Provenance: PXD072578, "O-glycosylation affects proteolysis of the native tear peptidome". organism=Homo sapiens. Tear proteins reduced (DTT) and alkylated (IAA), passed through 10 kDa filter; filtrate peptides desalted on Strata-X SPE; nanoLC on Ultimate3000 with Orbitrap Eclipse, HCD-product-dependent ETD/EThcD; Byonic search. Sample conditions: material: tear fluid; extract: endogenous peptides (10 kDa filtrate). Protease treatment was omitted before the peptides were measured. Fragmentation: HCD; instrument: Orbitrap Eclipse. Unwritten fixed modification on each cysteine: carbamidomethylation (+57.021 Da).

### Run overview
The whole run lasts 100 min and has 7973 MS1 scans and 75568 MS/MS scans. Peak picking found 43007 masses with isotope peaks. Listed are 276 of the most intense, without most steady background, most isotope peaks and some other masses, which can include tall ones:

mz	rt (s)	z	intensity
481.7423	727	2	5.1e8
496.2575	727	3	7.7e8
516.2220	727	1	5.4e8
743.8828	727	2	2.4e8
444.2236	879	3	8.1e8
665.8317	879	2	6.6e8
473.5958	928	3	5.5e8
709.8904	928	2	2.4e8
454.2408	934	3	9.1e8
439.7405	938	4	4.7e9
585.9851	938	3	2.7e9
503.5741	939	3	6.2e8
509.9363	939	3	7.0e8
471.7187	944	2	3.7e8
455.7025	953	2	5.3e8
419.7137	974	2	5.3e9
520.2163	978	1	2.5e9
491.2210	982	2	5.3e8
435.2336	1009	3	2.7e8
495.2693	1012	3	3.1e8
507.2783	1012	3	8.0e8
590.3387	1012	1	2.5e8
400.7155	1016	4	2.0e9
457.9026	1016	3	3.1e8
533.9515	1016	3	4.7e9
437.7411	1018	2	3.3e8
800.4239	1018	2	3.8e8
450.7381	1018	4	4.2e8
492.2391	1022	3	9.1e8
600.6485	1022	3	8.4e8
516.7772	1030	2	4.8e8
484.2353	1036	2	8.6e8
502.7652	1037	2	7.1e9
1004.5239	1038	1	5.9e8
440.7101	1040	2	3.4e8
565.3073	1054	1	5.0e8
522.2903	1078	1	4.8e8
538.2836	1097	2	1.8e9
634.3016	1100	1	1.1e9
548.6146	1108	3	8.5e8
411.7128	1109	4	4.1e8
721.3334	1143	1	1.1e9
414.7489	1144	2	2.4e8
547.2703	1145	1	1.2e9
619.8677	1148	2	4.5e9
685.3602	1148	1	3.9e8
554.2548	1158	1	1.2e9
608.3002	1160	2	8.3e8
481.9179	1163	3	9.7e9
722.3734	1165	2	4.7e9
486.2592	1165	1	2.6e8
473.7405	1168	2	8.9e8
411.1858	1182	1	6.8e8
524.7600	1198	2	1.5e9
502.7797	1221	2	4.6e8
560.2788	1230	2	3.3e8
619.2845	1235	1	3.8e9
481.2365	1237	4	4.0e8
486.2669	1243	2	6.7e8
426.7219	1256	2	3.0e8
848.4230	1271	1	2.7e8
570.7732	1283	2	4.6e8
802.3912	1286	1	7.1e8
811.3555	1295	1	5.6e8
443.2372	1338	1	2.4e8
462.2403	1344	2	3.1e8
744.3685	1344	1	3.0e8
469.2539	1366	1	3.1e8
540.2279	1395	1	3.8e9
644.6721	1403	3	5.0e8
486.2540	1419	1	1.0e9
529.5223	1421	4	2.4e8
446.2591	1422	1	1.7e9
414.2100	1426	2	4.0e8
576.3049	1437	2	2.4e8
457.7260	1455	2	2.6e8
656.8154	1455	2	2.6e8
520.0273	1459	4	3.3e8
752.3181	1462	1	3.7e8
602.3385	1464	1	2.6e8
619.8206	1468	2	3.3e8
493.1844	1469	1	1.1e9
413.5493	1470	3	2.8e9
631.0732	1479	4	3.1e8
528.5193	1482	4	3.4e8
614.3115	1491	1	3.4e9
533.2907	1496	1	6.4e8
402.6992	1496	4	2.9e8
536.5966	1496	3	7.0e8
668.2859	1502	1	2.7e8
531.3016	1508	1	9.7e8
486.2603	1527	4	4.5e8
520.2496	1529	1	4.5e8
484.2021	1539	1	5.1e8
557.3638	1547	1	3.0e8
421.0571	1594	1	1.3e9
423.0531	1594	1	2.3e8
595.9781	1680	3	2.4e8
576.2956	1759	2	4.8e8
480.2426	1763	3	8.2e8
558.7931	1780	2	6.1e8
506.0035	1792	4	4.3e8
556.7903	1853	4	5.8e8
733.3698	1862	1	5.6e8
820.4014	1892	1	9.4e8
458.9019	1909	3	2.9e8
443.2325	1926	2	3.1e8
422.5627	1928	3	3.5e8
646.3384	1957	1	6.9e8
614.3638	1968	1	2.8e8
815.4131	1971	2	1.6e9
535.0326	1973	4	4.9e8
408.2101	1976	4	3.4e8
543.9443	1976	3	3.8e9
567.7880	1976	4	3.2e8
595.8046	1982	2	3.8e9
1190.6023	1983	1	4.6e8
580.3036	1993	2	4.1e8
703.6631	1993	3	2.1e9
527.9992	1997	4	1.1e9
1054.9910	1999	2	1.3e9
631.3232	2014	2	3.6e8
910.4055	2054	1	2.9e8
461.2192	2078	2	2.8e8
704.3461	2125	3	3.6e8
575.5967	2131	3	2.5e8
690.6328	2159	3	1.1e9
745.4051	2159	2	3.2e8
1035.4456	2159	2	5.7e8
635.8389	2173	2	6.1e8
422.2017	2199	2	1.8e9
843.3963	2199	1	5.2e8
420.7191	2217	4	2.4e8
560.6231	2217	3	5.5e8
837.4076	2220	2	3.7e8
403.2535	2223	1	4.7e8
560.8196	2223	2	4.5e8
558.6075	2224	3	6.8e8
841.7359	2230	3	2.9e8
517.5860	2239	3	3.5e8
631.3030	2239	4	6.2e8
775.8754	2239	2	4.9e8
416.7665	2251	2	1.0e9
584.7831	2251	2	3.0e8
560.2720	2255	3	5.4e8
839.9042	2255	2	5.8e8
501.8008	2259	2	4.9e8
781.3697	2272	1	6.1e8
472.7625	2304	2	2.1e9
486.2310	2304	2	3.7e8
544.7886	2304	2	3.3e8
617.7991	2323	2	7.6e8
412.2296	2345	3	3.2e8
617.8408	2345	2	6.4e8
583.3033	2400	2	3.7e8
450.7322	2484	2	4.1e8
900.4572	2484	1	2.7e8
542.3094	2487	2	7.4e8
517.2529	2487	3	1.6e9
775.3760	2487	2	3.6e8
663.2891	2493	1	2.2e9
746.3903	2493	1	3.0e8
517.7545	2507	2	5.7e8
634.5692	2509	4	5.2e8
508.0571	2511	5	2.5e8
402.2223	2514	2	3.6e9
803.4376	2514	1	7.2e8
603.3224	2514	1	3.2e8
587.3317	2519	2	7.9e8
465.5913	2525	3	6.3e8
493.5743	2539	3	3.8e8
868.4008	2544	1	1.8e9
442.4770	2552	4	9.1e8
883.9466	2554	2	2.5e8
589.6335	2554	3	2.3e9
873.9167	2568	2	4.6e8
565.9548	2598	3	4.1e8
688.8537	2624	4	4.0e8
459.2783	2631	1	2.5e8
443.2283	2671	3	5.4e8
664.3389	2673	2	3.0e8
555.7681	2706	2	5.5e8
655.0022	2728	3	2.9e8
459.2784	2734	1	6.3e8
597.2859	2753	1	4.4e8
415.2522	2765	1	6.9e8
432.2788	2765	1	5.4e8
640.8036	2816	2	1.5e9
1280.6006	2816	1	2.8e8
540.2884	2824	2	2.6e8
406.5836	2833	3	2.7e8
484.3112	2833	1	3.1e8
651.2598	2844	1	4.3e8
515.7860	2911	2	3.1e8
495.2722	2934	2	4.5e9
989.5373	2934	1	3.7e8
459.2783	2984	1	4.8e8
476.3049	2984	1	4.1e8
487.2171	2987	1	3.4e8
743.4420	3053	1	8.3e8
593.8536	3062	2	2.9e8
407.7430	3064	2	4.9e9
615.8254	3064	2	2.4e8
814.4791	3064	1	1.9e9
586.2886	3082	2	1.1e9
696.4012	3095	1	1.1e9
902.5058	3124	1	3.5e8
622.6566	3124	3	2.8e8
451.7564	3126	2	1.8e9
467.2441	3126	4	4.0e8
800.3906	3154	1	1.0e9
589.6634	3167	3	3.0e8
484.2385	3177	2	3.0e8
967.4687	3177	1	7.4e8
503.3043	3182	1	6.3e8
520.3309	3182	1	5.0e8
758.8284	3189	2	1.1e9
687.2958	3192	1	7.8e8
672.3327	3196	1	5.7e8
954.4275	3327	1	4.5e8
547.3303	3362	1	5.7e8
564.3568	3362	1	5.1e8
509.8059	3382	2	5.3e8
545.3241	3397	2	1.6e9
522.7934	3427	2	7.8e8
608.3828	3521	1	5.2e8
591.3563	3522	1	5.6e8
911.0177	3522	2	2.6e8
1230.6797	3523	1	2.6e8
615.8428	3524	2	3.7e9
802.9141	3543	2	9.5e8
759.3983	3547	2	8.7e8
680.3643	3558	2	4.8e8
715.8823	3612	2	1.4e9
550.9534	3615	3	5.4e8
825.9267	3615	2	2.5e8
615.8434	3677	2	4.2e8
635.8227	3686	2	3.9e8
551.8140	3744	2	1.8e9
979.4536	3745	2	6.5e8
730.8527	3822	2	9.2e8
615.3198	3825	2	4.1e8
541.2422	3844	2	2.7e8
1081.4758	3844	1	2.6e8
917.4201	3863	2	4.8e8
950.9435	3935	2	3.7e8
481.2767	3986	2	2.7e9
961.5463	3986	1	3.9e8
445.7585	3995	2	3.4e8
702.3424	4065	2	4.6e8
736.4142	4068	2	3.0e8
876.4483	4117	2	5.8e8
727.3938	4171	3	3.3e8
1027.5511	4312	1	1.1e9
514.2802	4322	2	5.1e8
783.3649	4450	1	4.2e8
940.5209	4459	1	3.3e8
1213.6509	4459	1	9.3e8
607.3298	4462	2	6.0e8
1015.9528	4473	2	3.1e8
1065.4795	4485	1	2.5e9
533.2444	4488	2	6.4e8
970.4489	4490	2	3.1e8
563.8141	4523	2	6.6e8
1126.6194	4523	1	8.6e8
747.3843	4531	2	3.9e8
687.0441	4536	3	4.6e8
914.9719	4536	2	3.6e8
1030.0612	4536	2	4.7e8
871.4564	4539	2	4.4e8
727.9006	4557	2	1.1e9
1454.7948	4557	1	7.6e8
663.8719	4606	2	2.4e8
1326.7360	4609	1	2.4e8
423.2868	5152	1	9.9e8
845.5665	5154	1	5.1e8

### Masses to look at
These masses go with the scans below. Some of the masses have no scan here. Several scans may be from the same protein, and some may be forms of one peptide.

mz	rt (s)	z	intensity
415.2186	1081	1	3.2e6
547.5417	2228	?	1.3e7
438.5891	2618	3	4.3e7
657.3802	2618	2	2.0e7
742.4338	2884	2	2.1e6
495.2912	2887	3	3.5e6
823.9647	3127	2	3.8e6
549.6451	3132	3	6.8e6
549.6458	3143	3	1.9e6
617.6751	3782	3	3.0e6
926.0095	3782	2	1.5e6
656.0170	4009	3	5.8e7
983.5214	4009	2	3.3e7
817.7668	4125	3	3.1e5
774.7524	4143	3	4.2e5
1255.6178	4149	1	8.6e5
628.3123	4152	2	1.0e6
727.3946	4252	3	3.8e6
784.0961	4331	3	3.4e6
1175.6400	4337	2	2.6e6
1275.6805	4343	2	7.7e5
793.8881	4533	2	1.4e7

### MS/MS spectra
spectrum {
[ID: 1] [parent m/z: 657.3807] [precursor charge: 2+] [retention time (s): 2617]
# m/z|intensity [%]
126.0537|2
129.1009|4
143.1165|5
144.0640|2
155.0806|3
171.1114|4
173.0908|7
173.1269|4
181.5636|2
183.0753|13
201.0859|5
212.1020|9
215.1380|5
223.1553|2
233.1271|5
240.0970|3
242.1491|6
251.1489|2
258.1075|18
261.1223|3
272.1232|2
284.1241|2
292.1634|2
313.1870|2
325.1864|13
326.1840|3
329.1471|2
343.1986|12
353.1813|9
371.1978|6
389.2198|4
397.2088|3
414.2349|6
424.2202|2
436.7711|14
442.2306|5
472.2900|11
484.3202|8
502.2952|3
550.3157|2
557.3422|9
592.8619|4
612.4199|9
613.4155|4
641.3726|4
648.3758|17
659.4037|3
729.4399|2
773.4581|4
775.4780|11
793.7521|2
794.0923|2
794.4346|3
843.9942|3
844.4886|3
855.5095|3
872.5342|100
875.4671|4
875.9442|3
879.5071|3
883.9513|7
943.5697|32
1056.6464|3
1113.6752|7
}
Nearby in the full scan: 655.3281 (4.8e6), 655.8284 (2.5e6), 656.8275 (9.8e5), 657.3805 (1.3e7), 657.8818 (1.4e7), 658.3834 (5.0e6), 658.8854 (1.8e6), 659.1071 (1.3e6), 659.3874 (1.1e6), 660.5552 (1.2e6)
Ion assignments:
ion	m/z
internal-GL-CO	143.1165
internal-GL	171.1114
a2+	173.0908
b2-H2O+	183.0753
b2+	201.0859
y2+	215.1380
internal-PY-CO	233.1271
b3-H2O+	240.0970
internal-AGL	242.1491
b3+	258.1075
internal-PY	261.1223
internal-YK	292.1634
internal-AGLA	313.1870
a4+	343.1986
b4-H2O+	353.1813
b4+	371.1978
internal-PYK	389.2198
a5+	414.2349
b5-H2O+	424.2202
y7++	436.7711
b5+	442.2306
y8++	472.2900
y4+	484.3202
b10++	550.3157
y10++	557.3422
y11++	592.8619
y5+	612.4199
precursor-H2O++	648.3758
y6+	775.4780
y7-NH3+	855.5095
y7+	872.5342
y8+	943.5697
y9+	1056.6464
y10+	1113.6752
Sequence: EAGLAPYKLRPV (confidence 99%)
From: Lactotransferrin (LTF, P02788)

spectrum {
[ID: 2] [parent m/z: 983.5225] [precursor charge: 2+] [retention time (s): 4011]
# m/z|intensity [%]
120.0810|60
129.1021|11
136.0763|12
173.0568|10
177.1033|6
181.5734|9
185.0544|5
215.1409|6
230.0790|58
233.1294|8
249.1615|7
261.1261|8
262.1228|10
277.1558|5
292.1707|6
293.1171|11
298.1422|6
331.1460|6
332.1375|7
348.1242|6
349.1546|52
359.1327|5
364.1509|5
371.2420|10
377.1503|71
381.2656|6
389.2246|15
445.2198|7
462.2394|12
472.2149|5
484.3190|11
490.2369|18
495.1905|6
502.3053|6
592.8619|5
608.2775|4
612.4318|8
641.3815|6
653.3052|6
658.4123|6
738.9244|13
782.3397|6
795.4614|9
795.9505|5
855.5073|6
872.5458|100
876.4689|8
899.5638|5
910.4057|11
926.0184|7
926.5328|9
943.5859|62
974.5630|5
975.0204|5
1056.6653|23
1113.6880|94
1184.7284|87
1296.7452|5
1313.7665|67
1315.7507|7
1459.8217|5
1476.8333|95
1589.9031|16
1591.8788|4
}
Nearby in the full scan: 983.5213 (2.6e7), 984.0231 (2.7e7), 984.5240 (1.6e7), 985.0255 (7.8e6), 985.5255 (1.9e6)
Against scan 1, the neutral mass is about 652.28 Da heavier. Shared peaks include scan 1's y2+, y4+, y5+, y7+, y8+, y9+, y10+ and y11++. Moved by the same mass, divided by the ion's charge: scan 1's b3+ to 910.4057 (b9+ here), b10++ to 876.4689 (b16++ here).
Ion assignments:
ion	m/z
immonium F	120.0810
immonium Y	136.0763
b2+	173.0568
y2+	215.1409
b3+	230.0790
internal-PY-CO	233.1294
internal-IY-CO	249.1615
internal-PY	261.1261
internal-GGF	262.1228
internal-IY	277.1558
internal-YK	292.1707
internal-YE	293.1171
a4+	349.1546
b4-H2O+	359.1327
internal-YEA	364.1509
y3+	371.2420
b4+	377.1503
internal-PYK	389.2246
a5+	462.2394
b5-H2O+	472.2149
y4+	484.3190
b5+	490.2369
internal-PYKL	502.3053
y11++	592.8619
y5+	612.4318
b6+	653.3052
internal-PYKLR	658.4123
y13++	738.9244
b7+	782.3397
y14++	795.4614
y7-NH3+	855.5073
y7+	872.5458
b16++	876.4689
b9+	910.4057
y17++	926.0184
y8+	943.5859
precursor-NH3++	975.0204
y9+	1056.6653
y10+	1113.6880
y11+	1184.7284
y12-NH3+	1296.7452
y12+	1313.7665
y13-NH3+	1459.8217
y13+	1476.8333
y14+	1589.9031
Sequence: DGGFIYEAGLAPYKLRPV (confidence 99%)
From: Lactotransferrin (LTF, P02788)

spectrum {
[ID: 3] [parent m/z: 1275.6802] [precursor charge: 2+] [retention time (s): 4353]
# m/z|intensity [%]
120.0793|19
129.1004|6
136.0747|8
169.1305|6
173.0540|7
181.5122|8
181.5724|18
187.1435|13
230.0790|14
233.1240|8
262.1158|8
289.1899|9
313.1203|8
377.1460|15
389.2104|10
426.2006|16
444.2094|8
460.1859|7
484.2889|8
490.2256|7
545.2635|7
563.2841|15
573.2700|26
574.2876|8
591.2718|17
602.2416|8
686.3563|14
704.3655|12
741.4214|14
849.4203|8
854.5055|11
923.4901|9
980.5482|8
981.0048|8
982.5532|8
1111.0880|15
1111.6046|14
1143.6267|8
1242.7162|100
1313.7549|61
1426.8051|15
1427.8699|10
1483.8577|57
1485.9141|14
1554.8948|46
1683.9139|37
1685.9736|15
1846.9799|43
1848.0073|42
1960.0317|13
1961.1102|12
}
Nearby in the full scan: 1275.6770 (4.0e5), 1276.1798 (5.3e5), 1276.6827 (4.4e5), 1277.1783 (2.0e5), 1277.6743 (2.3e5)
Ion assignments:
ion	m/z
immonium F	120.0793
immonium Y	136.0747
internal-DG	173.0540
a2+	187.1435
internal-GGF	262.1158
internal-DGGF	377.1460
y4+	389.2104
b5-H2O+	426.2006
b5+	444.2094
a6+	563.2841
b6-H2O+	573.2700
b6+	591.2718
b7-H2O+	686.3563
b7+	704.3655
y7+	741.4214
b8-H2O+	849.4203
y8+	854.5055
y18++	980.5482
y21++	1111.0880
b22-H2O++	1143.6267
y11+	1242.7162
y12+	1313.7549
y14+	1483.8577
y15+	1554.8948
y16+	1683.9139
y17+	1846.9799
Sequence: TLDGGFIYEAGLAPYKLRPVAAEV (confidence 99%)
From: Lactotransferrin (LTF, P02788)

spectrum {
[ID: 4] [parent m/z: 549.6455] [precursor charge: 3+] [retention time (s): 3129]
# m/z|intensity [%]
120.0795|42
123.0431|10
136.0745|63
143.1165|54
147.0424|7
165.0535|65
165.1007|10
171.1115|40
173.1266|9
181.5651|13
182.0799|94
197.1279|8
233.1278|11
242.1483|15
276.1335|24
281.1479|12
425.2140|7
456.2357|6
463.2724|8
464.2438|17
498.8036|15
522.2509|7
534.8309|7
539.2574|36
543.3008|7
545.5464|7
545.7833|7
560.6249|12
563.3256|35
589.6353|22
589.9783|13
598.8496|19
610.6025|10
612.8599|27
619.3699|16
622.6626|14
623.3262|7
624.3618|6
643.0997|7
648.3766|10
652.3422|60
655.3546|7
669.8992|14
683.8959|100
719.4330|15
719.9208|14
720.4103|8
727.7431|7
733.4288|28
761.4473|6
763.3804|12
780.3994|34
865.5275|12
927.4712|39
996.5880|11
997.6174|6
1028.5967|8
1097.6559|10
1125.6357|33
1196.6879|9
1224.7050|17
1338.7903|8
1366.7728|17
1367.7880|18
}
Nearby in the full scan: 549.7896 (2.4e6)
Ion assignments:
ion	m/z
immonium Y	136.0745
a2+	143.1165
b2+	171.1115
y1+	182.0799
b3+	242.1483
y2+	281.1479
b9++	498.8036
b12++	619.3699
b13++	683.8959
b14++	733.4288
b9+	996.5880
b13+	1366.7728
b13+ 13C	1367.7880
Sequence: GLAPYKLRPVAAEVY (confidence 90%)
From: Lactotransferrin (LTF, P02788)

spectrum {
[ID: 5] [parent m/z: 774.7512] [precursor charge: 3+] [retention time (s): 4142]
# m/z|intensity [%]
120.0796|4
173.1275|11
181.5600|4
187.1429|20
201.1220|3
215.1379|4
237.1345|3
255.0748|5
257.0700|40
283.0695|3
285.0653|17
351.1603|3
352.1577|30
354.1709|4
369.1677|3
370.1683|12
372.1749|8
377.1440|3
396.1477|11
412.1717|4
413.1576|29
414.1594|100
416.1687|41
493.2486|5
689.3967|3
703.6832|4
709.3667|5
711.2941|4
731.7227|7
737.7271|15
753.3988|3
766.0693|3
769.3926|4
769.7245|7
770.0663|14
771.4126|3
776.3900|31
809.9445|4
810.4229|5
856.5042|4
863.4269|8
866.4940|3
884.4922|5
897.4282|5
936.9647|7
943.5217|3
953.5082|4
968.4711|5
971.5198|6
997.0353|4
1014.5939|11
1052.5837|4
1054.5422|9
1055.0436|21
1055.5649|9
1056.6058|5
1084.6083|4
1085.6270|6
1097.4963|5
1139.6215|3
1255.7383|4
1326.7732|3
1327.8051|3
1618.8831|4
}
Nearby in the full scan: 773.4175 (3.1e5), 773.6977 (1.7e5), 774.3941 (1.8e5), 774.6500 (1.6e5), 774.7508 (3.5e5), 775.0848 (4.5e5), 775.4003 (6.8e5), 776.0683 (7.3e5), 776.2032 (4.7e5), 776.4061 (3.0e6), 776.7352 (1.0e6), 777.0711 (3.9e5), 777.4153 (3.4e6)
Relative to scan 3, this peptide measures about 228.11 Da lighter. Moved by the same mass: scan 3's y11+ to 1014.5939 (y9+ here), y12+ to 1085.6270 (y10+ here), y14+ to 1255.7383 (y12+ here), y15+ to 1326.7732 (y13+ here), y17+ to 1618.8831 (y15+ here).
Ion assignments:
ion	m/z
immonium F	120.0796
a2+	187.1429
b2+	215.1379
b4-H2O+	369.1677
y15++	809.9445
y16++	866.4940
y19++	997.0353
y9+	1014.5939
y20++	1054.5422
y20++ 13C	1055.0436
y10+	1085.6270
y12+	1255.7383
y13+	1326.7732
y15+	1618.8831
Sequence: TLDGGFIYEAGLAPYKLRPVAA (confidence 90%)
From: Lactotransferrin (LTF, P02788)

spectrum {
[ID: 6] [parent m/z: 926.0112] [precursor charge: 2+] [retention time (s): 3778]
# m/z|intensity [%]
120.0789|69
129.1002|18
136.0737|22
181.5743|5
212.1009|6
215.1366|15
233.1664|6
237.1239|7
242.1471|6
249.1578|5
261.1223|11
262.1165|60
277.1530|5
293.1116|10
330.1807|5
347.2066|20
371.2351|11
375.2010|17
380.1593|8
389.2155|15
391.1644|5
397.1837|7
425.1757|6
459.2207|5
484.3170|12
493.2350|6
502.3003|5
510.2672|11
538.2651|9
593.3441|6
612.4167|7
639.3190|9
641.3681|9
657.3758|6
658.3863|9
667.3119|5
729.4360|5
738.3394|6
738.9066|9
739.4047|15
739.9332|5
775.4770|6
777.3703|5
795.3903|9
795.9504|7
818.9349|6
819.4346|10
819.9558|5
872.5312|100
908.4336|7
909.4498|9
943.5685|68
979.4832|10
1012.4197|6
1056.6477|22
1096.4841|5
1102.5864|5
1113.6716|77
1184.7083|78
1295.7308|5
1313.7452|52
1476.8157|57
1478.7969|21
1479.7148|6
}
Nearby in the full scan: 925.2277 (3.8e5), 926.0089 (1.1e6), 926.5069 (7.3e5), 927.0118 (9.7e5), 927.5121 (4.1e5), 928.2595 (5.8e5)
Compared with scan 2, the neutral mass is about 115.02 Da lighter. Recurring here: that scan's y5+, y7+, y8+, y9+, y10+, y11+, y12+ and y13+. Moved by the same mass: scan 2's b7+ to 667.3119 (b6+ here).
Ion assignments:
ion	m/z
immonium F	120.0789
immonium Y	136.0737
y2+	215.1366
internal-AGL	242.1471
internal-IY-CO	249.1578
internal-PY	261.1223
b3+	262.1165
internal-IY	277.1530
internal-YE	293.1116
a4+	347.2066
y3+	371.2351
b4+	375.2010
internal-PYK	389.2155
y4+	484.3170
internal-PYKL	502.3003
a5+	510.2672
b5+	538.2651
y5+	612.4167
y12++	657.3758
b6+	667.3119
b7+	738.3394
y13++	738.9066
y13++ 13C	739.4047
y6+	775.4770
b15++	818.9349
b15++ 13C	819.4346
y7+	872.5312
b9+	908.4336
y8+	943.5685
b10+	979.4832
y9+	1056.6477
y10+	1113.6716
y11+	1184.7083
y12-H2O+	1295.7308
y12+	1313.7452
y13+	1476.8157
Sequence: GGFIYEAGLAPYKLRPV (confidence 99%)
From: Lactotransferrin (LTF, P02788)

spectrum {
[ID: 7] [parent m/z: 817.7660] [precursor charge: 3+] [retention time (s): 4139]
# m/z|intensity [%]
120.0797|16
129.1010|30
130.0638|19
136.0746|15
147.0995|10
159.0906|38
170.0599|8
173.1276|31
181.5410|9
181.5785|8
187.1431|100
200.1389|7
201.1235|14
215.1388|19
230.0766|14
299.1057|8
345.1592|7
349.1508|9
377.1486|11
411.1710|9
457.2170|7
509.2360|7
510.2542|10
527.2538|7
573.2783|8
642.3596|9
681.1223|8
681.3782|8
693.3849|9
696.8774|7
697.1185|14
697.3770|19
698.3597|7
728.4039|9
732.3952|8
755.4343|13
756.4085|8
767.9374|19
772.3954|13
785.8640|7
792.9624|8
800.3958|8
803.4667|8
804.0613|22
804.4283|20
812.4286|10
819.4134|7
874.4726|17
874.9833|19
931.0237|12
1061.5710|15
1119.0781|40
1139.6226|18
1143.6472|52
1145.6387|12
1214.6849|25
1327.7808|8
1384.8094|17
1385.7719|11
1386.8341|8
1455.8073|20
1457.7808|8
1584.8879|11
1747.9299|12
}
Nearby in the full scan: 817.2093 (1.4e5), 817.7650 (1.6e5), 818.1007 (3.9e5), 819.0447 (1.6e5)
Compared with scan 3, this peptide measures about 99.07 Da lighter. Moved by the same mass: that scan's y7+ to 642.3596 (y6+ here), y8+ to 755.4343 (y7+ here), y11+ to 1143.6472 (y10+ here), y12+ to 1214.6849 (y11+ here), y14+ to 1384.8094 (y13+ here).
Ion assignments:
ion	m/z
immonium F	120.0797
immonium Y	136.0746
a2+	187.1431
b2+	215.1388
internal-DGG	230.0766
internal-DGGF	377.1486
y6+	642.3596
y7+	755.4343
y16++	874.4726
y17++	931.0237
y20++	1061.5710
y21++	1119.0781
y10+	1143.6472
y11+	1214.6849
y12+	1327.7808
y13+	1384.8094
y14+	1455.8073
y15+	1584.8879
y16+	1747.9299
Sequence: TLDGGFIYEAGLAPYKLRPVAAE (confidence 99%)
From: Lactotransferrin (LTF, P02788)

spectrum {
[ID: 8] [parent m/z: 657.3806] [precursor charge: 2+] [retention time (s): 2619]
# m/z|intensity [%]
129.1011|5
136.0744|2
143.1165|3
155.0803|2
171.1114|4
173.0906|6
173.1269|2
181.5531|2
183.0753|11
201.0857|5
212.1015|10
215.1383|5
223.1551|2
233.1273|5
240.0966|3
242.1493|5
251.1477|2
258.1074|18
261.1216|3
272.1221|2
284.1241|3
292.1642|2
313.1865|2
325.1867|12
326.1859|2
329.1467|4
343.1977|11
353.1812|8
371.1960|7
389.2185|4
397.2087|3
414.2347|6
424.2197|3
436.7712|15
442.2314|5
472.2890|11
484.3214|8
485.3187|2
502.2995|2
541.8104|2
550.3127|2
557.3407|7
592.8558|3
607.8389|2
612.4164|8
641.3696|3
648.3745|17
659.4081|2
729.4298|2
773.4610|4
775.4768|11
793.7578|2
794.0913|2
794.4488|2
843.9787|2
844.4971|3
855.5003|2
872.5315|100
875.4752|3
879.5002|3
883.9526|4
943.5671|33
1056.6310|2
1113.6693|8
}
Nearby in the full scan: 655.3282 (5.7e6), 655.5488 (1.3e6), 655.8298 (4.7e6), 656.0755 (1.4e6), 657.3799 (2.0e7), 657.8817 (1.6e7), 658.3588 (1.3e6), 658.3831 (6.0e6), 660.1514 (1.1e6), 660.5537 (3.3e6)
Same precursor as scan 1 and at about the same time. Recurring here: scan 1's y6+, y7+, y7++, y8+, y8++, y10+, y10++ and y11++.
Ion assignments:
ion	m/z
immonium Y	136.0744
internal-GL-CO	143.1165
internal-GL	171.1114
a2+	173.0906
b2-H2O+	183.0753
b2+	201.0857
y2+	215.1383
internal-PY-CO	233.1273
b3-H2O+	240.0966
internal-AGL	242.1493
b3+	258.1074
internal-PY	261.1216
internal-YK	292.1642
internal-AGLA	313.1865
a4+	343.1977
b4-H2O+	353.1812
b4+	371.1960
internal-PYK	389.2185
a5+	414.2347
b5-H2O+	424.2197
y7++	436.7712
b5+	442.2314
y8++	472.2890
y4+	484.3214
internal-PYKL	502.2995
b10++	550.3127
y10++	557.3407
y11++	592.8558
y5+	612.4164
precursor-H2O++	648.3745
y6+	775.4768
y7-NH3+	855.5003
y7+	872.5315
y8+	943.5671
y10+	1113.6693
Sequence: EAGLAPYKLRPV (confidence 99%)
From: Lactotransferrin (LTF, P02788)

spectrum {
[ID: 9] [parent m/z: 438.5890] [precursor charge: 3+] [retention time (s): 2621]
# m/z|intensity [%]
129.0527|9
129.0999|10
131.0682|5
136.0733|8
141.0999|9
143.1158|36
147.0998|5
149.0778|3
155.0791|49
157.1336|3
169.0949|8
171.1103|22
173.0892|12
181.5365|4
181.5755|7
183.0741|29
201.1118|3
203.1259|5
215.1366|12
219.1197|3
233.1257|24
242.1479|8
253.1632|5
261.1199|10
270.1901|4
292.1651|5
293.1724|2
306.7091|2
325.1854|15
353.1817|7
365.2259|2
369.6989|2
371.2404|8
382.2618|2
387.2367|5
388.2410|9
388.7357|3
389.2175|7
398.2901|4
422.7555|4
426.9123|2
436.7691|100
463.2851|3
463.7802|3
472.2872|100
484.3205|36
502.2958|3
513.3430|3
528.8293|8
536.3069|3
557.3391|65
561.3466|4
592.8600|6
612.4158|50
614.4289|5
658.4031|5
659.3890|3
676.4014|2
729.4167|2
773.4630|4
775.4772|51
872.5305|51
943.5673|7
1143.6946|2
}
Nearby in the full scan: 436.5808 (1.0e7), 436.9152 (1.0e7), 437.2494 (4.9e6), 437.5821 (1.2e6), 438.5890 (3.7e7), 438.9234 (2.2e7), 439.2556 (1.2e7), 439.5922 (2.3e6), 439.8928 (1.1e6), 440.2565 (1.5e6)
Same neutral mass as scan 8, in a different charge state and at about the same time. The peaks in common include that scan's y5+, y6+, y7+, y7++, y8+, y8++, y10++ and y11++.
Ion assignments:
ion	m/z
immonium Y	136.0733
internal-AP-CO	141.0999
internal-GL-CO	143.1158
internal-AP	169.0949
internal-GL	171.1103
a2+	173.0892
b2-H2O+	183.0741
y2+	215.1366
internal-PY-CO	233.1257
internal-AGL	242.1479
internal-PY	261.1199
internal-LR	270.1901
internal-YK	292.1651
y5++	306.7091
b4-H2O+	353.1817
y3+	371.2404
y6++	388.2410
internal-PYK	389.2175
y7++	436.7691
y8++	472.2872
y4+	484.3205
internal-PYKL	502.2958
y9++	528.8293
y10++	557.3391
internal-YKLR	561.3466
y11++	592.8600
y5+	612.4158
internal-PYKLR	658.4031
y6+	775.4772
y7+	872.5305
y8+	943.5673
Sequence: EAGLAPYKLRPV (confidence 99%)
From: Lactotransferrin (LTF, P02788)

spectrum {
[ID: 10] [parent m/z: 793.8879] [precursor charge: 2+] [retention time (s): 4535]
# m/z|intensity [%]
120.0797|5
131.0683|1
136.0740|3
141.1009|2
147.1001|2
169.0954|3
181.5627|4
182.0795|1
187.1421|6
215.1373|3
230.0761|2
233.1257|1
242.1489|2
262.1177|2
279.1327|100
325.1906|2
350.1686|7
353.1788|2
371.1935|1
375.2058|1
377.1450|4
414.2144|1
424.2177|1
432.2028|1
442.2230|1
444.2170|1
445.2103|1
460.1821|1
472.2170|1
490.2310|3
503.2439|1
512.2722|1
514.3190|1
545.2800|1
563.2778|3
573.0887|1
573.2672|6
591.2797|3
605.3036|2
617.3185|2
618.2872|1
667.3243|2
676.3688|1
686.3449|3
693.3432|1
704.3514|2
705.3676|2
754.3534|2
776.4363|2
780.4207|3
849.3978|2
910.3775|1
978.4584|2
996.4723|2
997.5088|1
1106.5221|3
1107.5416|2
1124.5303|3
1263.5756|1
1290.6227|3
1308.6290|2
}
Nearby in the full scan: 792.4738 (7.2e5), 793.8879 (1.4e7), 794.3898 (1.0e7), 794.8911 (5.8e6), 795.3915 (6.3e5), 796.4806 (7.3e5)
Relative to scan 7, the neutral mass is about 864.51 Da lighter. Recurring here: that scan's b2+. Shifted by that mass: scan 7's y10+ to 279.1327 (y2+ here), y11+ to 350.1686 (y3+ here).
Ion assignments:
ion	m/z
immonium F	120.0797
immonium Y	136.0740
internal-AP-CO	141.1009
internal-AP	169.0954
y1+	182.0795
a2+	187.1421
b2+	215.1373
internal-DGG	230.0761
internal-AGL	242.1489
internal-GGF	262.1177
y2+	279.1327
y3+	350.1686
internal-EAGL	371.1935
internal-DGGF	377.1450
internal-FIY	424.2177
b5+	444.2170
a6+	563.2778
b6-H2O+	573.2672
b6+	591.2797
b7-H2O+	686.3449
b7+	704.3514
b8-H2O+	849.3978
b9-H2O+	978.4584
b9+	996.4723
b11-H2O+	1106.5221
b11+	1124.5303
b13-H2O+	1290.6227
b13+	1308.6290
Sequence: TLDGGFIYEAGLAPY (confidence 99%)
From: Lactotransferrin (LTF, P02788)

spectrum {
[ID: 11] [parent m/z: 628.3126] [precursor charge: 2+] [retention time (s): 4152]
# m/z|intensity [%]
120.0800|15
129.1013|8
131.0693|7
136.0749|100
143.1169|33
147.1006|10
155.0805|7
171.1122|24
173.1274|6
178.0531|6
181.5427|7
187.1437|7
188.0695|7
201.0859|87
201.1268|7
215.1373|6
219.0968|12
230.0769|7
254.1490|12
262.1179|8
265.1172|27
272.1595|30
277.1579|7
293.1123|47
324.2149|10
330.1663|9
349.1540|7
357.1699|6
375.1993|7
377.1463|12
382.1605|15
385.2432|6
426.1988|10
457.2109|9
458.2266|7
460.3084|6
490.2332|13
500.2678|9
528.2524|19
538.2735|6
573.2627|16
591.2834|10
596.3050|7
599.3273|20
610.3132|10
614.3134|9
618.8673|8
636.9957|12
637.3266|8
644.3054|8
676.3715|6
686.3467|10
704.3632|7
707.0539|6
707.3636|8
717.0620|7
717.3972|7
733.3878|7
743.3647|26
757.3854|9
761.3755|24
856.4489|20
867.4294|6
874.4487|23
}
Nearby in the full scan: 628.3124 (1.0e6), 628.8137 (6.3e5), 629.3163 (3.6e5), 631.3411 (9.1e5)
Ion assignments:
ion	m/z
immonium F	120.0800
immonium Y	136.0749
a2+	143.1169
b2+	171.1122
internal-TL-CO	187.1437
y2-H2O+	201.0859
internal-TL	215.1373
y2+	219.0968
internal-DGG	230.0769
b3-H2O+	254.1490
internal-GGF	262.1179
internal-YE-CO	265.1172
b3+	272.1595
internal-YE	293.1123
internal-TLD	330.1663
internal-GGFI	375.1993
internal-DGGF	377.1463
y3+	382.1605
b4+	385.2432
b5+	500.2678
b7-H2O+	596.3050
b7+	614.3134
a8+	733.3878
b8-H2O+	743.3647
b8+	761.3755
b9-H2O+	856.4489
Sequence: AVTLDGGFIYEA (confidence 99%)
From: Lactotransferrin (LTF, P02788)

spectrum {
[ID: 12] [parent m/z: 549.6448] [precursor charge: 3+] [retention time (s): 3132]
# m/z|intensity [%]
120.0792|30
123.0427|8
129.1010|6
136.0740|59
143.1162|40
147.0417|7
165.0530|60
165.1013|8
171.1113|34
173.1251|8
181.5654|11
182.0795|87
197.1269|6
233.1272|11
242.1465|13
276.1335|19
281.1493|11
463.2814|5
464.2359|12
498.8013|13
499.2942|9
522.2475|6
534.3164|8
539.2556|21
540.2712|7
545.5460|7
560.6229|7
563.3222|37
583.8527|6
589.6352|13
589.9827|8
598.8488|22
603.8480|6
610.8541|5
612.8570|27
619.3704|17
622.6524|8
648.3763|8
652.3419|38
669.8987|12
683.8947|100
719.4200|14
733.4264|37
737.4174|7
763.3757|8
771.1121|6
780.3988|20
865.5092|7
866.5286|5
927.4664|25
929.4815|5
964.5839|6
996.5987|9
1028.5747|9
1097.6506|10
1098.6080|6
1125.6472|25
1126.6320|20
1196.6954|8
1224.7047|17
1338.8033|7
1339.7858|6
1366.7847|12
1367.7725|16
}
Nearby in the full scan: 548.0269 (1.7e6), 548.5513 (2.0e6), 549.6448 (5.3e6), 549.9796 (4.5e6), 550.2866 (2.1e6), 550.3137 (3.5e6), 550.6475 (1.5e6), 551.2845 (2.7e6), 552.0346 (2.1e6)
Same precursor as scan 4 and at about the same time. Recurring here: that scan's b9+, b9++, b12++, b13+, b13++, b14++, y1+ and y2+.
Ion assignments:
ion	m/z
immonium Y	136.0740
a2+	143.1162
b2+	171.1113
y1+	182.0795
internal-PV	197.1269
b3+	242.1465
y2+	281.1493
b9++	498.8013
b11++	583.8527
b12-NH3++	610.8541
b12++	619.3704
b13++	683.8947
b14++	733.4264
b9+	996.5987
b13+	1366.7847
Sequence: GLAPYKLRPVAAEVY (confidence 99%)
From: Lactotransferrin (LTF, P02788)

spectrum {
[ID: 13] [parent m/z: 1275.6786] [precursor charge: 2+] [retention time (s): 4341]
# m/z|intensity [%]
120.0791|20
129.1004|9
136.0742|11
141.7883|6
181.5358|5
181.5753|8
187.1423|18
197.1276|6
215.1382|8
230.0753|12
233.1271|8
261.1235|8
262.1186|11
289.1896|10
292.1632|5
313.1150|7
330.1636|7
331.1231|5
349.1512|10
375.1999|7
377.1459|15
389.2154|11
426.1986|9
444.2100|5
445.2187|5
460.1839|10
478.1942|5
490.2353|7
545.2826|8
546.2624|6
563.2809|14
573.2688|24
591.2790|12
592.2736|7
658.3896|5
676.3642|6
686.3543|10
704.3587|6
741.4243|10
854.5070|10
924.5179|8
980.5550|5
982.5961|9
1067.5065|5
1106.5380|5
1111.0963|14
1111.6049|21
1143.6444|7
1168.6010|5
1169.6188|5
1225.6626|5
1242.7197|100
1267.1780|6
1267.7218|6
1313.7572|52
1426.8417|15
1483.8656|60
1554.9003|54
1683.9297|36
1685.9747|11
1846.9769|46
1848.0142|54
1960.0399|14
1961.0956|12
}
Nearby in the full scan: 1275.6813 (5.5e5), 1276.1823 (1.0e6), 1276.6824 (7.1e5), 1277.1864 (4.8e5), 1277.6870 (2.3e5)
The same precursor as scan 3 and at about the same time. Shared peaks include that scan's y11+, y12+, y14+, y15+, y16+, y17+, y18++ and y21++.
Ion assignments:
ion	m/z
immonium F	120.0791
immonium Y	136.0742
a2+	187.1423
b2-H2O+	197.1276
b2+	215.1382
internal-DGG	230.0753
internal-PY-CO	233.1271
internal-PY	261.1235
internal-GGF	262.1186
internal-YK	292.1632
b3+	330.1636
internal-GGFI	375.1999
internal-DGGF	377.1459
internal-PYK	389.2154
b5-H2O+	426.1986
b5+	444.2100
a6+	563.2809
b6-H2O+	573.2688
b6+	591.2790
a7+	676.3642
b7-H2O+	686.3543
b7+	704.3587
y7+	741.4243
y8+	854.5070
y18++	980.5550
y9+	982.5961
b10+	1067.5065
y21++	1111.0963
y21++ 13C	1111.6049
y22++	1168.6010
y11+	1242.7197
precursor-NH3++	1267.1780
y12+	1313.7572
y13+	1426.8417
y14+	1483.8656
y15+	1554.9003
y16+	1683.9297
y17+	1846.9769
Sequence: TLDGGFIYEAGLAPYKLRPVAAEV (confidence 99%)
From: Lactotransferrin (LTF, P02788)

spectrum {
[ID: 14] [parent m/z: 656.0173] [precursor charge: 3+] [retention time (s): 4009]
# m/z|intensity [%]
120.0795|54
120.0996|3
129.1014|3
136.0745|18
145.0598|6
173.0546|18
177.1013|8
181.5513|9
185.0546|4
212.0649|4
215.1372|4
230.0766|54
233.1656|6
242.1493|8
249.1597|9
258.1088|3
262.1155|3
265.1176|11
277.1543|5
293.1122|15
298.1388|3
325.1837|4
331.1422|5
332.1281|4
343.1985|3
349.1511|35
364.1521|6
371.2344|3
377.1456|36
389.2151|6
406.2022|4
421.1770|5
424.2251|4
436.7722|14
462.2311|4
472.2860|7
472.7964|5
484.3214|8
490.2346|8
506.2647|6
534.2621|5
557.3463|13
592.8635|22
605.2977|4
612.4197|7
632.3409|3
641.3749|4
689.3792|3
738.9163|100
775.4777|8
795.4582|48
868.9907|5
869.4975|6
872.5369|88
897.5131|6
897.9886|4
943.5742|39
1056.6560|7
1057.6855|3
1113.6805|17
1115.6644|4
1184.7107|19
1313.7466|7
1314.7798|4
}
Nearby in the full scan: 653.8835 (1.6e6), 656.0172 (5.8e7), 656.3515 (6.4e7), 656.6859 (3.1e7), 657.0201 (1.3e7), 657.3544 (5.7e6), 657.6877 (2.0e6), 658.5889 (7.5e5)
The same neutral mass as scan 2, at another charge and at about the same time. Recurring here: that scan's y8+, y9+, y10+, y11+, y11++, y12+, y13++ and y14++.
Ion assignments:
ion	m/z
immonium F	120.0795
immonium Y	136.0745
a2+	145.0598
b2+	173.0546
b3-H2O+	212.0649
y2+	215.1372
b3+	230.0766
internal-AGL	242.1493
internal-IY-CO	249.1597
internal-EAG	258.1088
internal-YE-CO	265.1176
internal-IY	277.1543
internal-YE	293.1122
a4+	349.1511
internal-YEA	364.1521
y3+	371.2344
b4+	377.1456
internal-FIY	424.2251
y7++	436.7722
y8++	472.2860
y4+	484.3214
b5+	490.2346
y10++	557.3463
y11++	592.8635
y5+	612.4197
y13++	738.9163
y6+	775.4777
y14++	795.4582
y15++	868.9907
y15++ 13C	869.4975
y7+	872.5369
y16++	897.5131
y8+	943.5742
y9+	1056.6560
y10+	1113.6805
y11+	1184.7107
y12+	1313.7466
Sequence: DGGFIYEAGLAPYKLRPV (confidence 99%)
From: Lactotransferrin (LTF, P02788)

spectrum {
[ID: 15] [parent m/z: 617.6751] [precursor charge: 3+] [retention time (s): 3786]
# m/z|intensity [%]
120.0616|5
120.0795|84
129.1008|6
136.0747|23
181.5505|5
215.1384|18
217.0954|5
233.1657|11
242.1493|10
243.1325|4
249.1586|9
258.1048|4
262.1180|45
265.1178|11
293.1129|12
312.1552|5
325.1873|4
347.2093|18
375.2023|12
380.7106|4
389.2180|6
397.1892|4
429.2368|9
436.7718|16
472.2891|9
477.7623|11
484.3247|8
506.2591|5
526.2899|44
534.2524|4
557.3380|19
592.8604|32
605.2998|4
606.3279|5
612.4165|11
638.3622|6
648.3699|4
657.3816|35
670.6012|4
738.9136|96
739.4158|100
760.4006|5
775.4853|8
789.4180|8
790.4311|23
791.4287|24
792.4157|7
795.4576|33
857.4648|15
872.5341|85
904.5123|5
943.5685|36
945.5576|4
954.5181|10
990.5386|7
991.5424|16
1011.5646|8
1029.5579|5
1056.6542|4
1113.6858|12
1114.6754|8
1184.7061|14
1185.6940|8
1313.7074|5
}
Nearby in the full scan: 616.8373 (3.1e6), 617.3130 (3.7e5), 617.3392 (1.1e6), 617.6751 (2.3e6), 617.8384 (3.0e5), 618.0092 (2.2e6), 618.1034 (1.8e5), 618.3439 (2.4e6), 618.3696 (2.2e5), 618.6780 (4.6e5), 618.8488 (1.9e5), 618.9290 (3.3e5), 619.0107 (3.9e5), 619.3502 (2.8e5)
Same neutral mass as scan 6, in a different charge state and at about the same time. Recurring here: that scan's y6+, y7+, y8+, y9+, y10+, y11+, y12++ and y13++.
Ion assignments:
ion	m/z
immonium F	120.0795
immonium Y	136.0747
y2+	215.1384
internal-AGL	242.1493
b3+	262.1180
internal-YE-CO	265.1178
internal-YE	293.1129
a4+	347.2093
b4+	375.2023
internal-PYK	389.2180
y7++	436.7718
y8++	472.2891
y4+	484.3247
y10++	557.3380
y11++	592.8604
y5+	612.4165
y12-H2O++	648.3699
y12++	657.3816
y13++	738.9136
y13++ 13C	739.4158
y6+	775.4853
y14++	795.4576
y7+	872.5341
y8+	943.5685
y9+	1056.6542
y10+	1113.6858
y11+	1184.7061
Sequence: GGFIYEAGLAPYKLRPV (confidence 99%)
From: Lactotransferrin (LTF, P02788)

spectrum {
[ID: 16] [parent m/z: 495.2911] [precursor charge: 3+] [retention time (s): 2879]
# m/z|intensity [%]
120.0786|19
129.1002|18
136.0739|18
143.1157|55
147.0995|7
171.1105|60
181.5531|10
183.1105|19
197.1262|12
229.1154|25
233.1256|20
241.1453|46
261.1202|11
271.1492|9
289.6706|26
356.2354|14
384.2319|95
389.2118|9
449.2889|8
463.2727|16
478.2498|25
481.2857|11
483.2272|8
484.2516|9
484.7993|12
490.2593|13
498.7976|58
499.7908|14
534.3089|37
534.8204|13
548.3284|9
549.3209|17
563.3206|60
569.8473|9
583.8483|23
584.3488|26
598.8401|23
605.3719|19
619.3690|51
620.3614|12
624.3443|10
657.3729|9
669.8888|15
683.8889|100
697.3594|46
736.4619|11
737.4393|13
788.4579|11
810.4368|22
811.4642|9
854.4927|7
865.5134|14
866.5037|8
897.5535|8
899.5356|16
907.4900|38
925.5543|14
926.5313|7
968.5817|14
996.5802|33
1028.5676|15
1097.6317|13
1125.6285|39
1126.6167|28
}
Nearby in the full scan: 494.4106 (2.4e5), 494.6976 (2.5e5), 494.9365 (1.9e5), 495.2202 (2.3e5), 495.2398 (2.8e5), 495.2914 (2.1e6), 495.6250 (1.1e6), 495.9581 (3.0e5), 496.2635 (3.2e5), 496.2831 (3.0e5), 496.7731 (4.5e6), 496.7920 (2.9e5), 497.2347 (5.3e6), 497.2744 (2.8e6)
Relative to scan 12, this peptide measures about 163.06 Da lighter. Shared peaks include scan 12's b2+, b9+, b9++, b11++, b12++ and b13++.
Ion assignments:
ion	m/z
immonium Y	136.0739
a2+	143.1157
b2+	171.1105
y2-H2O+	229.1154
internal-PYK	389.2118
b5-H2O+	484.2516
b9++	498.7976
b10++	548.3284
b11++	583.8483
b11++ 13C	584.3488
b12++	619.3690
y12++	657.3729
b13++	683.8889
y8+	854.4927
b8+	899.5356
b9+	996.5802
Sequence: GLAPYKLRPVAAEV (confidence 99%)
From: Lactotransferrin (LTF, P02788)

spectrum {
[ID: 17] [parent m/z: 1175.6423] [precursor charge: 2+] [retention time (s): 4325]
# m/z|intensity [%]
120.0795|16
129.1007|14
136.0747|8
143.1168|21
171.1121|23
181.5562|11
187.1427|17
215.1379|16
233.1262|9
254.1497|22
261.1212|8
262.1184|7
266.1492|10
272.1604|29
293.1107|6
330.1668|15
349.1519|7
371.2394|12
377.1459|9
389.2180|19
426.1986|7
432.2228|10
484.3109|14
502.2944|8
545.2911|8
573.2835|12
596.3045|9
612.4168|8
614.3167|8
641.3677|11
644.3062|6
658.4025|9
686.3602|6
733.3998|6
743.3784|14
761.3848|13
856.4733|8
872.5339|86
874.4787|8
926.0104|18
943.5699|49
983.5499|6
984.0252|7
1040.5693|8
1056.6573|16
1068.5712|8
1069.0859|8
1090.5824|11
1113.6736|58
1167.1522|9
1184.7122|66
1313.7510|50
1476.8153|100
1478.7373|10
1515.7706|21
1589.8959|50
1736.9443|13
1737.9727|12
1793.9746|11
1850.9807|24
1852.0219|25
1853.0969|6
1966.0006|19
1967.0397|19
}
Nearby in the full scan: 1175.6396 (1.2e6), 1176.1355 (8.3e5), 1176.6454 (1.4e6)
Against scan 2, this peptide measures about 384.24 Da heavier. Shared peaks include that scan's y8+, y9+, y10+, y11+, y12+, y13+, y14+ and y17++. Moved by the same mass, divided by the ion's charge: that scan's b3+ to 614.3167 (b7+ here), b4+ to 761.3848 (b8+ here), b16++ to 1068.5712 (b20++ here).
Ion assignments:
ion	m/z
immonium F	120.0795
immonium Y	136.0747
a2+	143.1168
b2+	171.1121
y2+	215.1379
internal-PY-CO	233.1262
b3-H2O+	254.1497
internal-PY	261.1212
internal-GGF	262.1184
b3+	272.1604
internal-YE	293.1107
internal-TLD	330.1668
y3+	371.2394
internal-DGGF	377.1459
internal-PYK	389.2180
b7-H2O+	596.3045
y5+	612.4168
b7+	614.3167
internal-PYKLR	658.4025
b8-H2O+	743.3784
b8+	761.3848
y7+	872.5339
y17++	926.0104
y8+	943.5699
y9+	1056.6573
b20++	1068.5712
y20++	1090.5824
y10+	1113.6736
y11+	1184.7122
y12+	1313.7510
y13+	1476.8153
b15+	1478.7373
y14+	1589.8959
y15+	1736.9443
y16+	1793.9746
Sequence: AVTLDGGFIYEAGLAPYKLRPV (confidence 99%)
From: Lactotransferrin (LTF, P02788)

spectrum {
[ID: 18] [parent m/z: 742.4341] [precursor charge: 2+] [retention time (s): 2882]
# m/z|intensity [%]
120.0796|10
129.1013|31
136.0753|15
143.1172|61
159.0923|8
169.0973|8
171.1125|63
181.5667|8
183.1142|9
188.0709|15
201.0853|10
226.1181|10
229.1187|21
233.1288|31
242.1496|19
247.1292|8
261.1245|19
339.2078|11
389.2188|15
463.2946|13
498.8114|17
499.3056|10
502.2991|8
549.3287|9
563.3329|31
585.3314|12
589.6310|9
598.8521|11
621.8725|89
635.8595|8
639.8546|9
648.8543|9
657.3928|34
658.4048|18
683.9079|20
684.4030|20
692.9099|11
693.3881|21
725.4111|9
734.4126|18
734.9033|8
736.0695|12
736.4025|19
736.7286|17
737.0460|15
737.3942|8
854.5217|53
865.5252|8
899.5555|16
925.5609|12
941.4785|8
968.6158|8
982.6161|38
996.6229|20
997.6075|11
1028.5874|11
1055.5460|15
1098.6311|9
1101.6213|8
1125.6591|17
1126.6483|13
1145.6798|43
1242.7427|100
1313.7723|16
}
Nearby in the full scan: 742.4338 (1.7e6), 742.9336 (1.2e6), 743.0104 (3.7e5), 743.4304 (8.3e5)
Compared with scan 12, the neutral mass is about 163.06 Da lighter. The peaks in common include scan 12's b2+, b3+, b9++ and b13++.
Ion assignments:
ion	m/z
immonium Y	136.0753
a2+	143.1172
internal-AP	169.0973
b2+	171.1125
y2-H2O+	229.1187
b3+	242.1496
y2+	247.1292
internal-PY	261.1245
b4+	339.2078
b9++	498.8114
y6+	585.3314
y11++	621.8725
y12++	657.3928
b13++	683.9079
y8+	854.5217
b8+	899.5555
a9+	968.6158
y9+	982.6161
b9+	996.6229
y10+	1145.6798
y11+	1242.7427
y12+	1313.7723
Sequence: GLAPYKLRPVAAEV (confidence 99%)
From: Lactotransferrin (LTF, P02788)

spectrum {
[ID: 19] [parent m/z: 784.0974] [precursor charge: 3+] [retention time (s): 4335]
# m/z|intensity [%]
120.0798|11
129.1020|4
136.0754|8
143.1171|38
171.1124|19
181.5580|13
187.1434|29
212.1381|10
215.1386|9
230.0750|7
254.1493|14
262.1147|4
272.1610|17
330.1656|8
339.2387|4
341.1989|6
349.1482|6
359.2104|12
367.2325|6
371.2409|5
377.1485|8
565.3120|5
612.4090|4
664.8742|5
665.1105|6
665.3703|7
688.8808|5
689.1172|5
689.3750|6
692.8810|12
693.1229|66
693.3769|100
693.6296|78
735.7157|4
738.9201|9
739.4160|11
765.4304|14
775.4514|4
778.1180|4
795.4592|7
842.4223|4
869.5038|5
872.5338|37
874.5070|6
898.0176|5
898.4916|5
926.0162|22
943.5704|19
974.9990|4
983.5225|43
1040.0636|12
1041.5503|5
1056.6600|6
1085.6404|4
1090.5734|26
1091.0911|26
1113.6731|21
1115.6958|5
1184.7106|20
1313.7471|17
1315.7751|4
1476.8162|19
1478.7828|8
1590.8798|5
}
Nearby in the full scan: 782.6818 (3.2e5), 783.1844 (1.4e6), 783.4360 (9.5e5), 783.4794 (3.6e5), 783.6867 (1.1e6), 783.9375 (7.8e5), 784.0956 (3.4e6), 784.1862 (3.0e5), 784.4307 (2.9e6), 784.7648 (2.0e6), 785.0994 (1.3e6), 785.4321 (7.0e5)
The same neutral mass as scan 17, in a different charge state and at about the same time. Recurring here: that scan's y8+, y9+, y10+, y11+, y12+, y13+, y17++ and y20++.
Ion assignments:
ion	m/z
immonium F	120.0798
immonium Y	136.0754
a2+	143.1171
b2+	171.1124
y2+	215.1386
internal-DGG	230.0750
b3-H2O+	254.1493
b3+	272.1610
internal-TLD	330.1656
b4-H2O+	367.2325
y3+	371.2409
y5+	612.4090
y13++	738.9201
y13++ 13C	739.4160
y14++	795.4592
y7+	872.5338
y17++	926.0162
y8+	943.5704
y18-NH3++	974.9990
y18++	983.5225
y19++	1040.0636
y9+	1056.6600
y20++	1090.5734
y10+	1113.6731
y11+	1184.7106
y12+	1313.7471
y13+	1476.8162
Sequence: AVTLDGGFIYEAGLAPYKLRPV (confidence 99%)
From: Lactotransferrin (LTF, P02788)

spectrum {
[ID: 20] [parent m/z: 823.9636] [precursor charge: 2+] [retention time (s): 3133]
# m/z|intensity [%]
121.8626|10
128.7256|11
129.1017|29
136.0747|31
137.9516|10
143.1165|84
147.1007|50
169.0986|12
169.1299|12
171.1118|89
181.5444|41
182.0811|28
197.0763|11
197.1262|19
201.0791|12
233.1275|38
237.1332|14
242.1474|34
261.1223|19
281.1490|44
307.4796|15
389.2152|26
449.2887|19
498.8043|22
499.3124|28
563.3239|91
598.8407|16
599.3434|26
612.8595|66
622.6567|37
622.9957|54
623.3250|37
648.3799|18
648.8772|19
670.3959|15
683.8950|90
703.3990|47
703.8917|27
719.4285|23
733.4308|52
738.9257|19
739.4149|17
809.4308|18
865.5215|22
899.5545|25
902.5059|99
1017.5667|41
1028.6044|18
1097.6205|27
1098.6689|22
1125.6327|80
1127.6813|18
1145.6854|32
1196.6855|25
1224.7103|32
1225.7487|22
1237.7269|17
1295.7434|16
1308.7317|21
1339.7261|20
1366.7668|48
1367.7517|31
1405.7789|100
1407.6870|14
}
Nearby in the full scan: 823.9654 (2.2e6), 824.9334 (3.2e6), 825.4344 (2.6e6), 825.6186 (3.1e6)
The same neutral mass as scan 12, at another charge and at about the same time. The peaks in common include that scan's b2+, b3+, b9++, b13+, b13++, b14++, y1+ and y2+.
Ion assignments:
ion	m/z
immonium Y	136.0747
a2+	143.1165
b2+	171.1118
y1+	182.0811
b3+	242.1474
y2+	281.1490
internal-PYK	389.2152
b9++	498.8043
b13++	683.8950
y12++	703.3990
b14++	733.4308
y13++	738.9257
b8+	899.5545
y9+	1017.5667
y10+	1145.6854
b12+	1237.7269
y11+	1308.7317
b13+	1366.7668
y12+	1405.7789
Sequence: GLAPYKLRPVAAEVY (confidence 99%)
From: Lactotransferrin (LTF, P02788)

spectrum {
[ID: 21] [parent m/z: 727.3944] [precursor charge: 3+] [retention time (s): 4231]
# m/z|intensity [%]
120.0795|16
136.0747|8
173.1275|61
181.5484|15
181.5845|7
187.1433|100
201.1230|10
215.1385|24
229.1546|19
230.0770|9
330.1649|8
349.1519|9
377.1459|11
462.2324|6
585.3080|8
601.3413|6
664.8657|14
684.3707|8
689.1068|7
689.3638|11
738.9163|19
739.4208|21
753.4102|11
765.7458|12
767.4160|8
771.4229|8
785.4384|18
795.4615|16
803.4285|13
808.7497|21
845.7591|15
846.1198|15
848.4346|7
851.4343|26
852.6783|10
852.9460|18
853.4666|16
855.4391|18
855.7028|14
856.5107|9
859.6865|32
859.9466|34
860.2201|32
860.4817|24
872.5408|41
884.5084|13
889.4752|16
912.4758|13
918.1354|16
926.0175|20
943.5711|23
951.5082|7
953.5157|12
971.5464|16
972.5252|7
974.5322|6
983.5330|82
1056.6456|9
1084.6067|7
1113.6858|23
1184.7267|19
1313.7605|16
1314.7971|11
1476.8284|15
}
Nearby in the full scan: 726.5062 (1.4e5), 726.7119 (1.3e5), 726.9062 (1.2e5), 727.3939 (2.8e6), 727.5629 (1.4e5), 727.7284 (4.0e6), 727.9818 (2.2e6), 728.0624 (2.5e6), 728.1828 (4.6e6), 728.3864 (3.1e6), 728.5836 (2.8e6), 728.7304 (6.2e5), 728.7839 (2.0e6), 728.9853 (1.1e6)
Relative to scan 5, the neutral mass is about 142.07 Da lighter. Shared peaks include that scan's b2+. Moved by the same mass: that scan's y9+ to 872.5408 (y7+ here), y10+ to 943.5711 (y8+ here), y12+ to 1113.6858 (y10+ here), y13+ to 1184.7267 (y11+ here), y15+ to 1476.8284 (y13+ here).
Ion assignments:
ion	m/z
immonium F	120.0795
immonium Y	136.0747
a2+	187.1433
b2+	215.1385
internal-DGG	230.0770
b3+	330.1649
internal-DGGF	377.1459
y13++	738.9163
y13++ 13C	739.4208
y14++	795.4615
y15-NH3++	860.4817
y7+	872.5408
y17++	926.0175
y8+	943.5711
b18-H2O++	974.5322
b18++	983.5330
y9+	1056.6456
y10+	1113.6858
y11+	1184.7267
y12+	1313.7605
y13+	1476.8284
Sequence: TLDGGFIYEAGLAPYKLRPV (confidence 99%)
From: Lactotransferrin (LTF, P02788)

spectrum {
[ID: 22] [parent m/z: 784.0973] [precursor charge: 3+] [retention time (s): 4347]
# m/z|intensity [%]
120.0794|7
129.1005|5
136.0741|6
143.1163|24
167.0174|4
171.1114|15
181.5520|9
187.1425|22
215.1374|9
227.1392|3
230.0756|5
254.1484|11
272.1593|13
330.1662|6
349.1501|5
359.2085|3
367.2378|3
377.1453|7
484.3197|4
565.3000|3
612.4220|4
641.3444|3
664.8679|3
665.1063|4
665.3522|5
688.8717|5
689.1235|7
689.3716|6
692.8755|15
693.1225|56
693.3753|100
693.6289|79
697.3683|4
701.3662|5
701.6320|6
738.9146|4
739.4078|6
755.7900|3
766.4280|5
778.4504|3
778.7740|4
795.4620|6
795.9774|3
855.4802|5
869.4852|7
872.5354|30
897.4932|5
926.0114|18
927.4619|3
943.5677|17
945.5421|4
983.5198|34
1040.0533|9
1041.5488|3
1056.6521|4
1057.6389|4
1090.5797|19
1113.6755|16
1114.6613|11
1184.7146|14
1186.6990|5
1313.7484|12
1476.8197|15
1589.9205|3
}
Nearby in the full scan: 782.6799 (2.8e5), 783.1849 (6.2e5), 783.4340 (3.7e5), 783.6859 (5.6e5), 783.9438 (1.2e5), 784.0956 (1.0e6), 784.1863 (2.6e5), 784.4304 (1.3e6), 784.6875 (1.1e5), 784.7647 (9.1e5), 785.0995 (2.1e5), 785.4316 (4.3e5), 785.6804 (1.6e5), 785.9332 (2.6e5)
Same neutral mass as scan 17, at another charge and at about the same time. The peaks in common include scan 17's y9+, y10+, y11+, y12+, y13+, y14+, y17++ and y20++.
Ion assignments:
ion	m/z
immonium F	120.0794
immonium Y	136.0741
a2+	143.1163
b2+	171.1114
y2+	215.1374
internal-DGG	230.0756
b3-H2O+	254.1484
b3+	272.1593
internal-TLD	330.1662
b4-H2O+	367.2378
internal-DGGF	377.1453
y4+	484.3197
y5+	612.4220
y13++	738.9146
y14++	795.4620
y7+	872.5354
y16++	897.4932
y17++	926.0114
y8+	943.5677
y18++	983.5198
y19++	1040.0533
y9+	1056.6521
y20++	1090.5797
y10+	1113.6755
y11+	1184.7146
y12+	1313.7484
y13+	1476.8197
y14+	1589.9205
Sequence: AVTLDGGFIYEAGLAPYKLRPV (confidence 99%)
From: Lactotransferrin (LTF, P02788)

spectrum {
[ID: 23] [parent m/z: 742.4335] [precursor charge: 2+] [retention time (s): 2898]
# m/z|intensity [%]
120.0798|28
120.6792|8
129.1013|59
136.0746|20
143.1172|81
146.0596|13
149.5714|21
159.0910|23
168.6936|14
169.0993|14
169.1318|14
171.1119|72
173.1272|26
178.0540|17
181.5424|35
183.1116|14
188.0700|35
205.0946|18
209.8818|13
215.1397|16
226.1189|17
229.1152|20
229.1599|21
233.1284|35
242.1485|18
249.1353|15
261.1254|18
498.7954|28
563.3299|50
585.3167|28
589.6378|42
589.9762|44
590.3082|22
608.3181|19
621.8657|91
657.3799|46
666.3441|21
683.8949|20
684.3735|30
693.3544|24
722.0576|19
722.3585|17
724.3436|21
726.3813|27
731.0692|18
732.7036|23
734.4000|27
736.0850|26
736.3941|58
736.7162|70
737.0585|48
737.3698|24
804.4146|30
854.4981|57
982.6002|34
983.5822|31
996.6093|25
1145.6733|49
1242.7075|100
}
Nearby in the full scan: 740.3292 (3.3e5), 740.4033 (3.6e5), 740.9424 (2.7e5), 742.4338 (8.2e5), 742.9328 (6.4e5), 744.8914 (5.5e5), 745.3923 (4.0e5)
The same neutral mass as scan 16, in a different charge state and at about the same time. The peaks in common include that scan's b2+, b9++, b13++, y8+ and y12++.
Ion assignments:
ion	m/z
immonium Y	136.0746
a2+	143.1172
b2+	171.1119
y2-H2O+	229.1152
b3+	242.1485
b9++	498.7954
y6+	585.3167
y11++	621.8657
y12++	657.3799
b13++	683.8949
y8+	854.4981
y9+	982.6002
b9+	996.6093
y10+	1145.6733
y11+	1242.7075
Sequence: GLAPYKLRPVAAEV (confidence 99%)
From: Lactotransferrin (LTF, P02788)

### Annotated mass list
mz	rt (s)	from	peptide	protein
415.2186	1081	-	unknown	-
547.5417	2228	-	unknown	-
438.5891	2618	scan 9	EAGLAPYKLRPV	LTF
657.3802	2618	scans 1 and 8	EAGLAPYKLRPV	LTF
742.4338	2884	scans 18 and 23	GLAPYKLRPVAAEV	LTF
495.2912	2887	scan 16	GLAPYKLRPVAAEV	LTF
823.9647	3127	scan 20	GLAPYKLRPVAAEVY	LTF
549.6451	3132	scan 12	GLAPYKLRPVAAEVY	LTF
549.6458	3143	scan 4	GLAPYKLRPVAAEVY	LTF
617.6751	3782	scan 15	GGFIYEAGLAPYKLRPV	LTF
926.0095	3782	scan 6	GGFIYEAGLAPYKLRPV	LTF
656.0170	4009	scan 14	DGGFIYEAGLAPYKLRPV	LTF
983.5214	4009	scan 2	DGGFIYEAGLAPYKLRPV	LTF
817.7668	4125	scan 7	TLDGGFIYEAGLAPYKLRPVAAE	LTF
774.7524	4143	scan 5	TLDGGFIYEAGLAPYKLRPVAA	LTF
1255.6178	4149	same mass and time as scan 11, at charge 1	AVTLDGGFIYEA	LTF
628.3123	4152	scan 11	AVTLDGGFIYEA	LTF
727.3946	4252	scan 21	TLDGGFIYEAGLAPYKLRPV	LTF
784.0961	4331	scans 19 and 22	AVTLDGGFIYEAGLAPYKLRPV	LTF
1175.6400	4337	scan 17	AVTLDGGFIYEAGLAPYKLRPV	LTF
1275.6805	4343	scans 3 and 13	TLDGGFIYEAGLAPYKLRPVAAEV	LTF
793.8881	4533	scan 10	TLDGGFIYEAGLAPY	LTF

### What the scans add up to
- Scans 1, 2, 3, 4, 5, 6, 7, 8, 9, 10, 11, 12, 13, 14, 15, 16, 17, 18, 19, 20, 21, 22 and 23: 12 peptides of Lactotransferrin (LTF, P02788). These scans cover residues 75-101 of its 710 residues.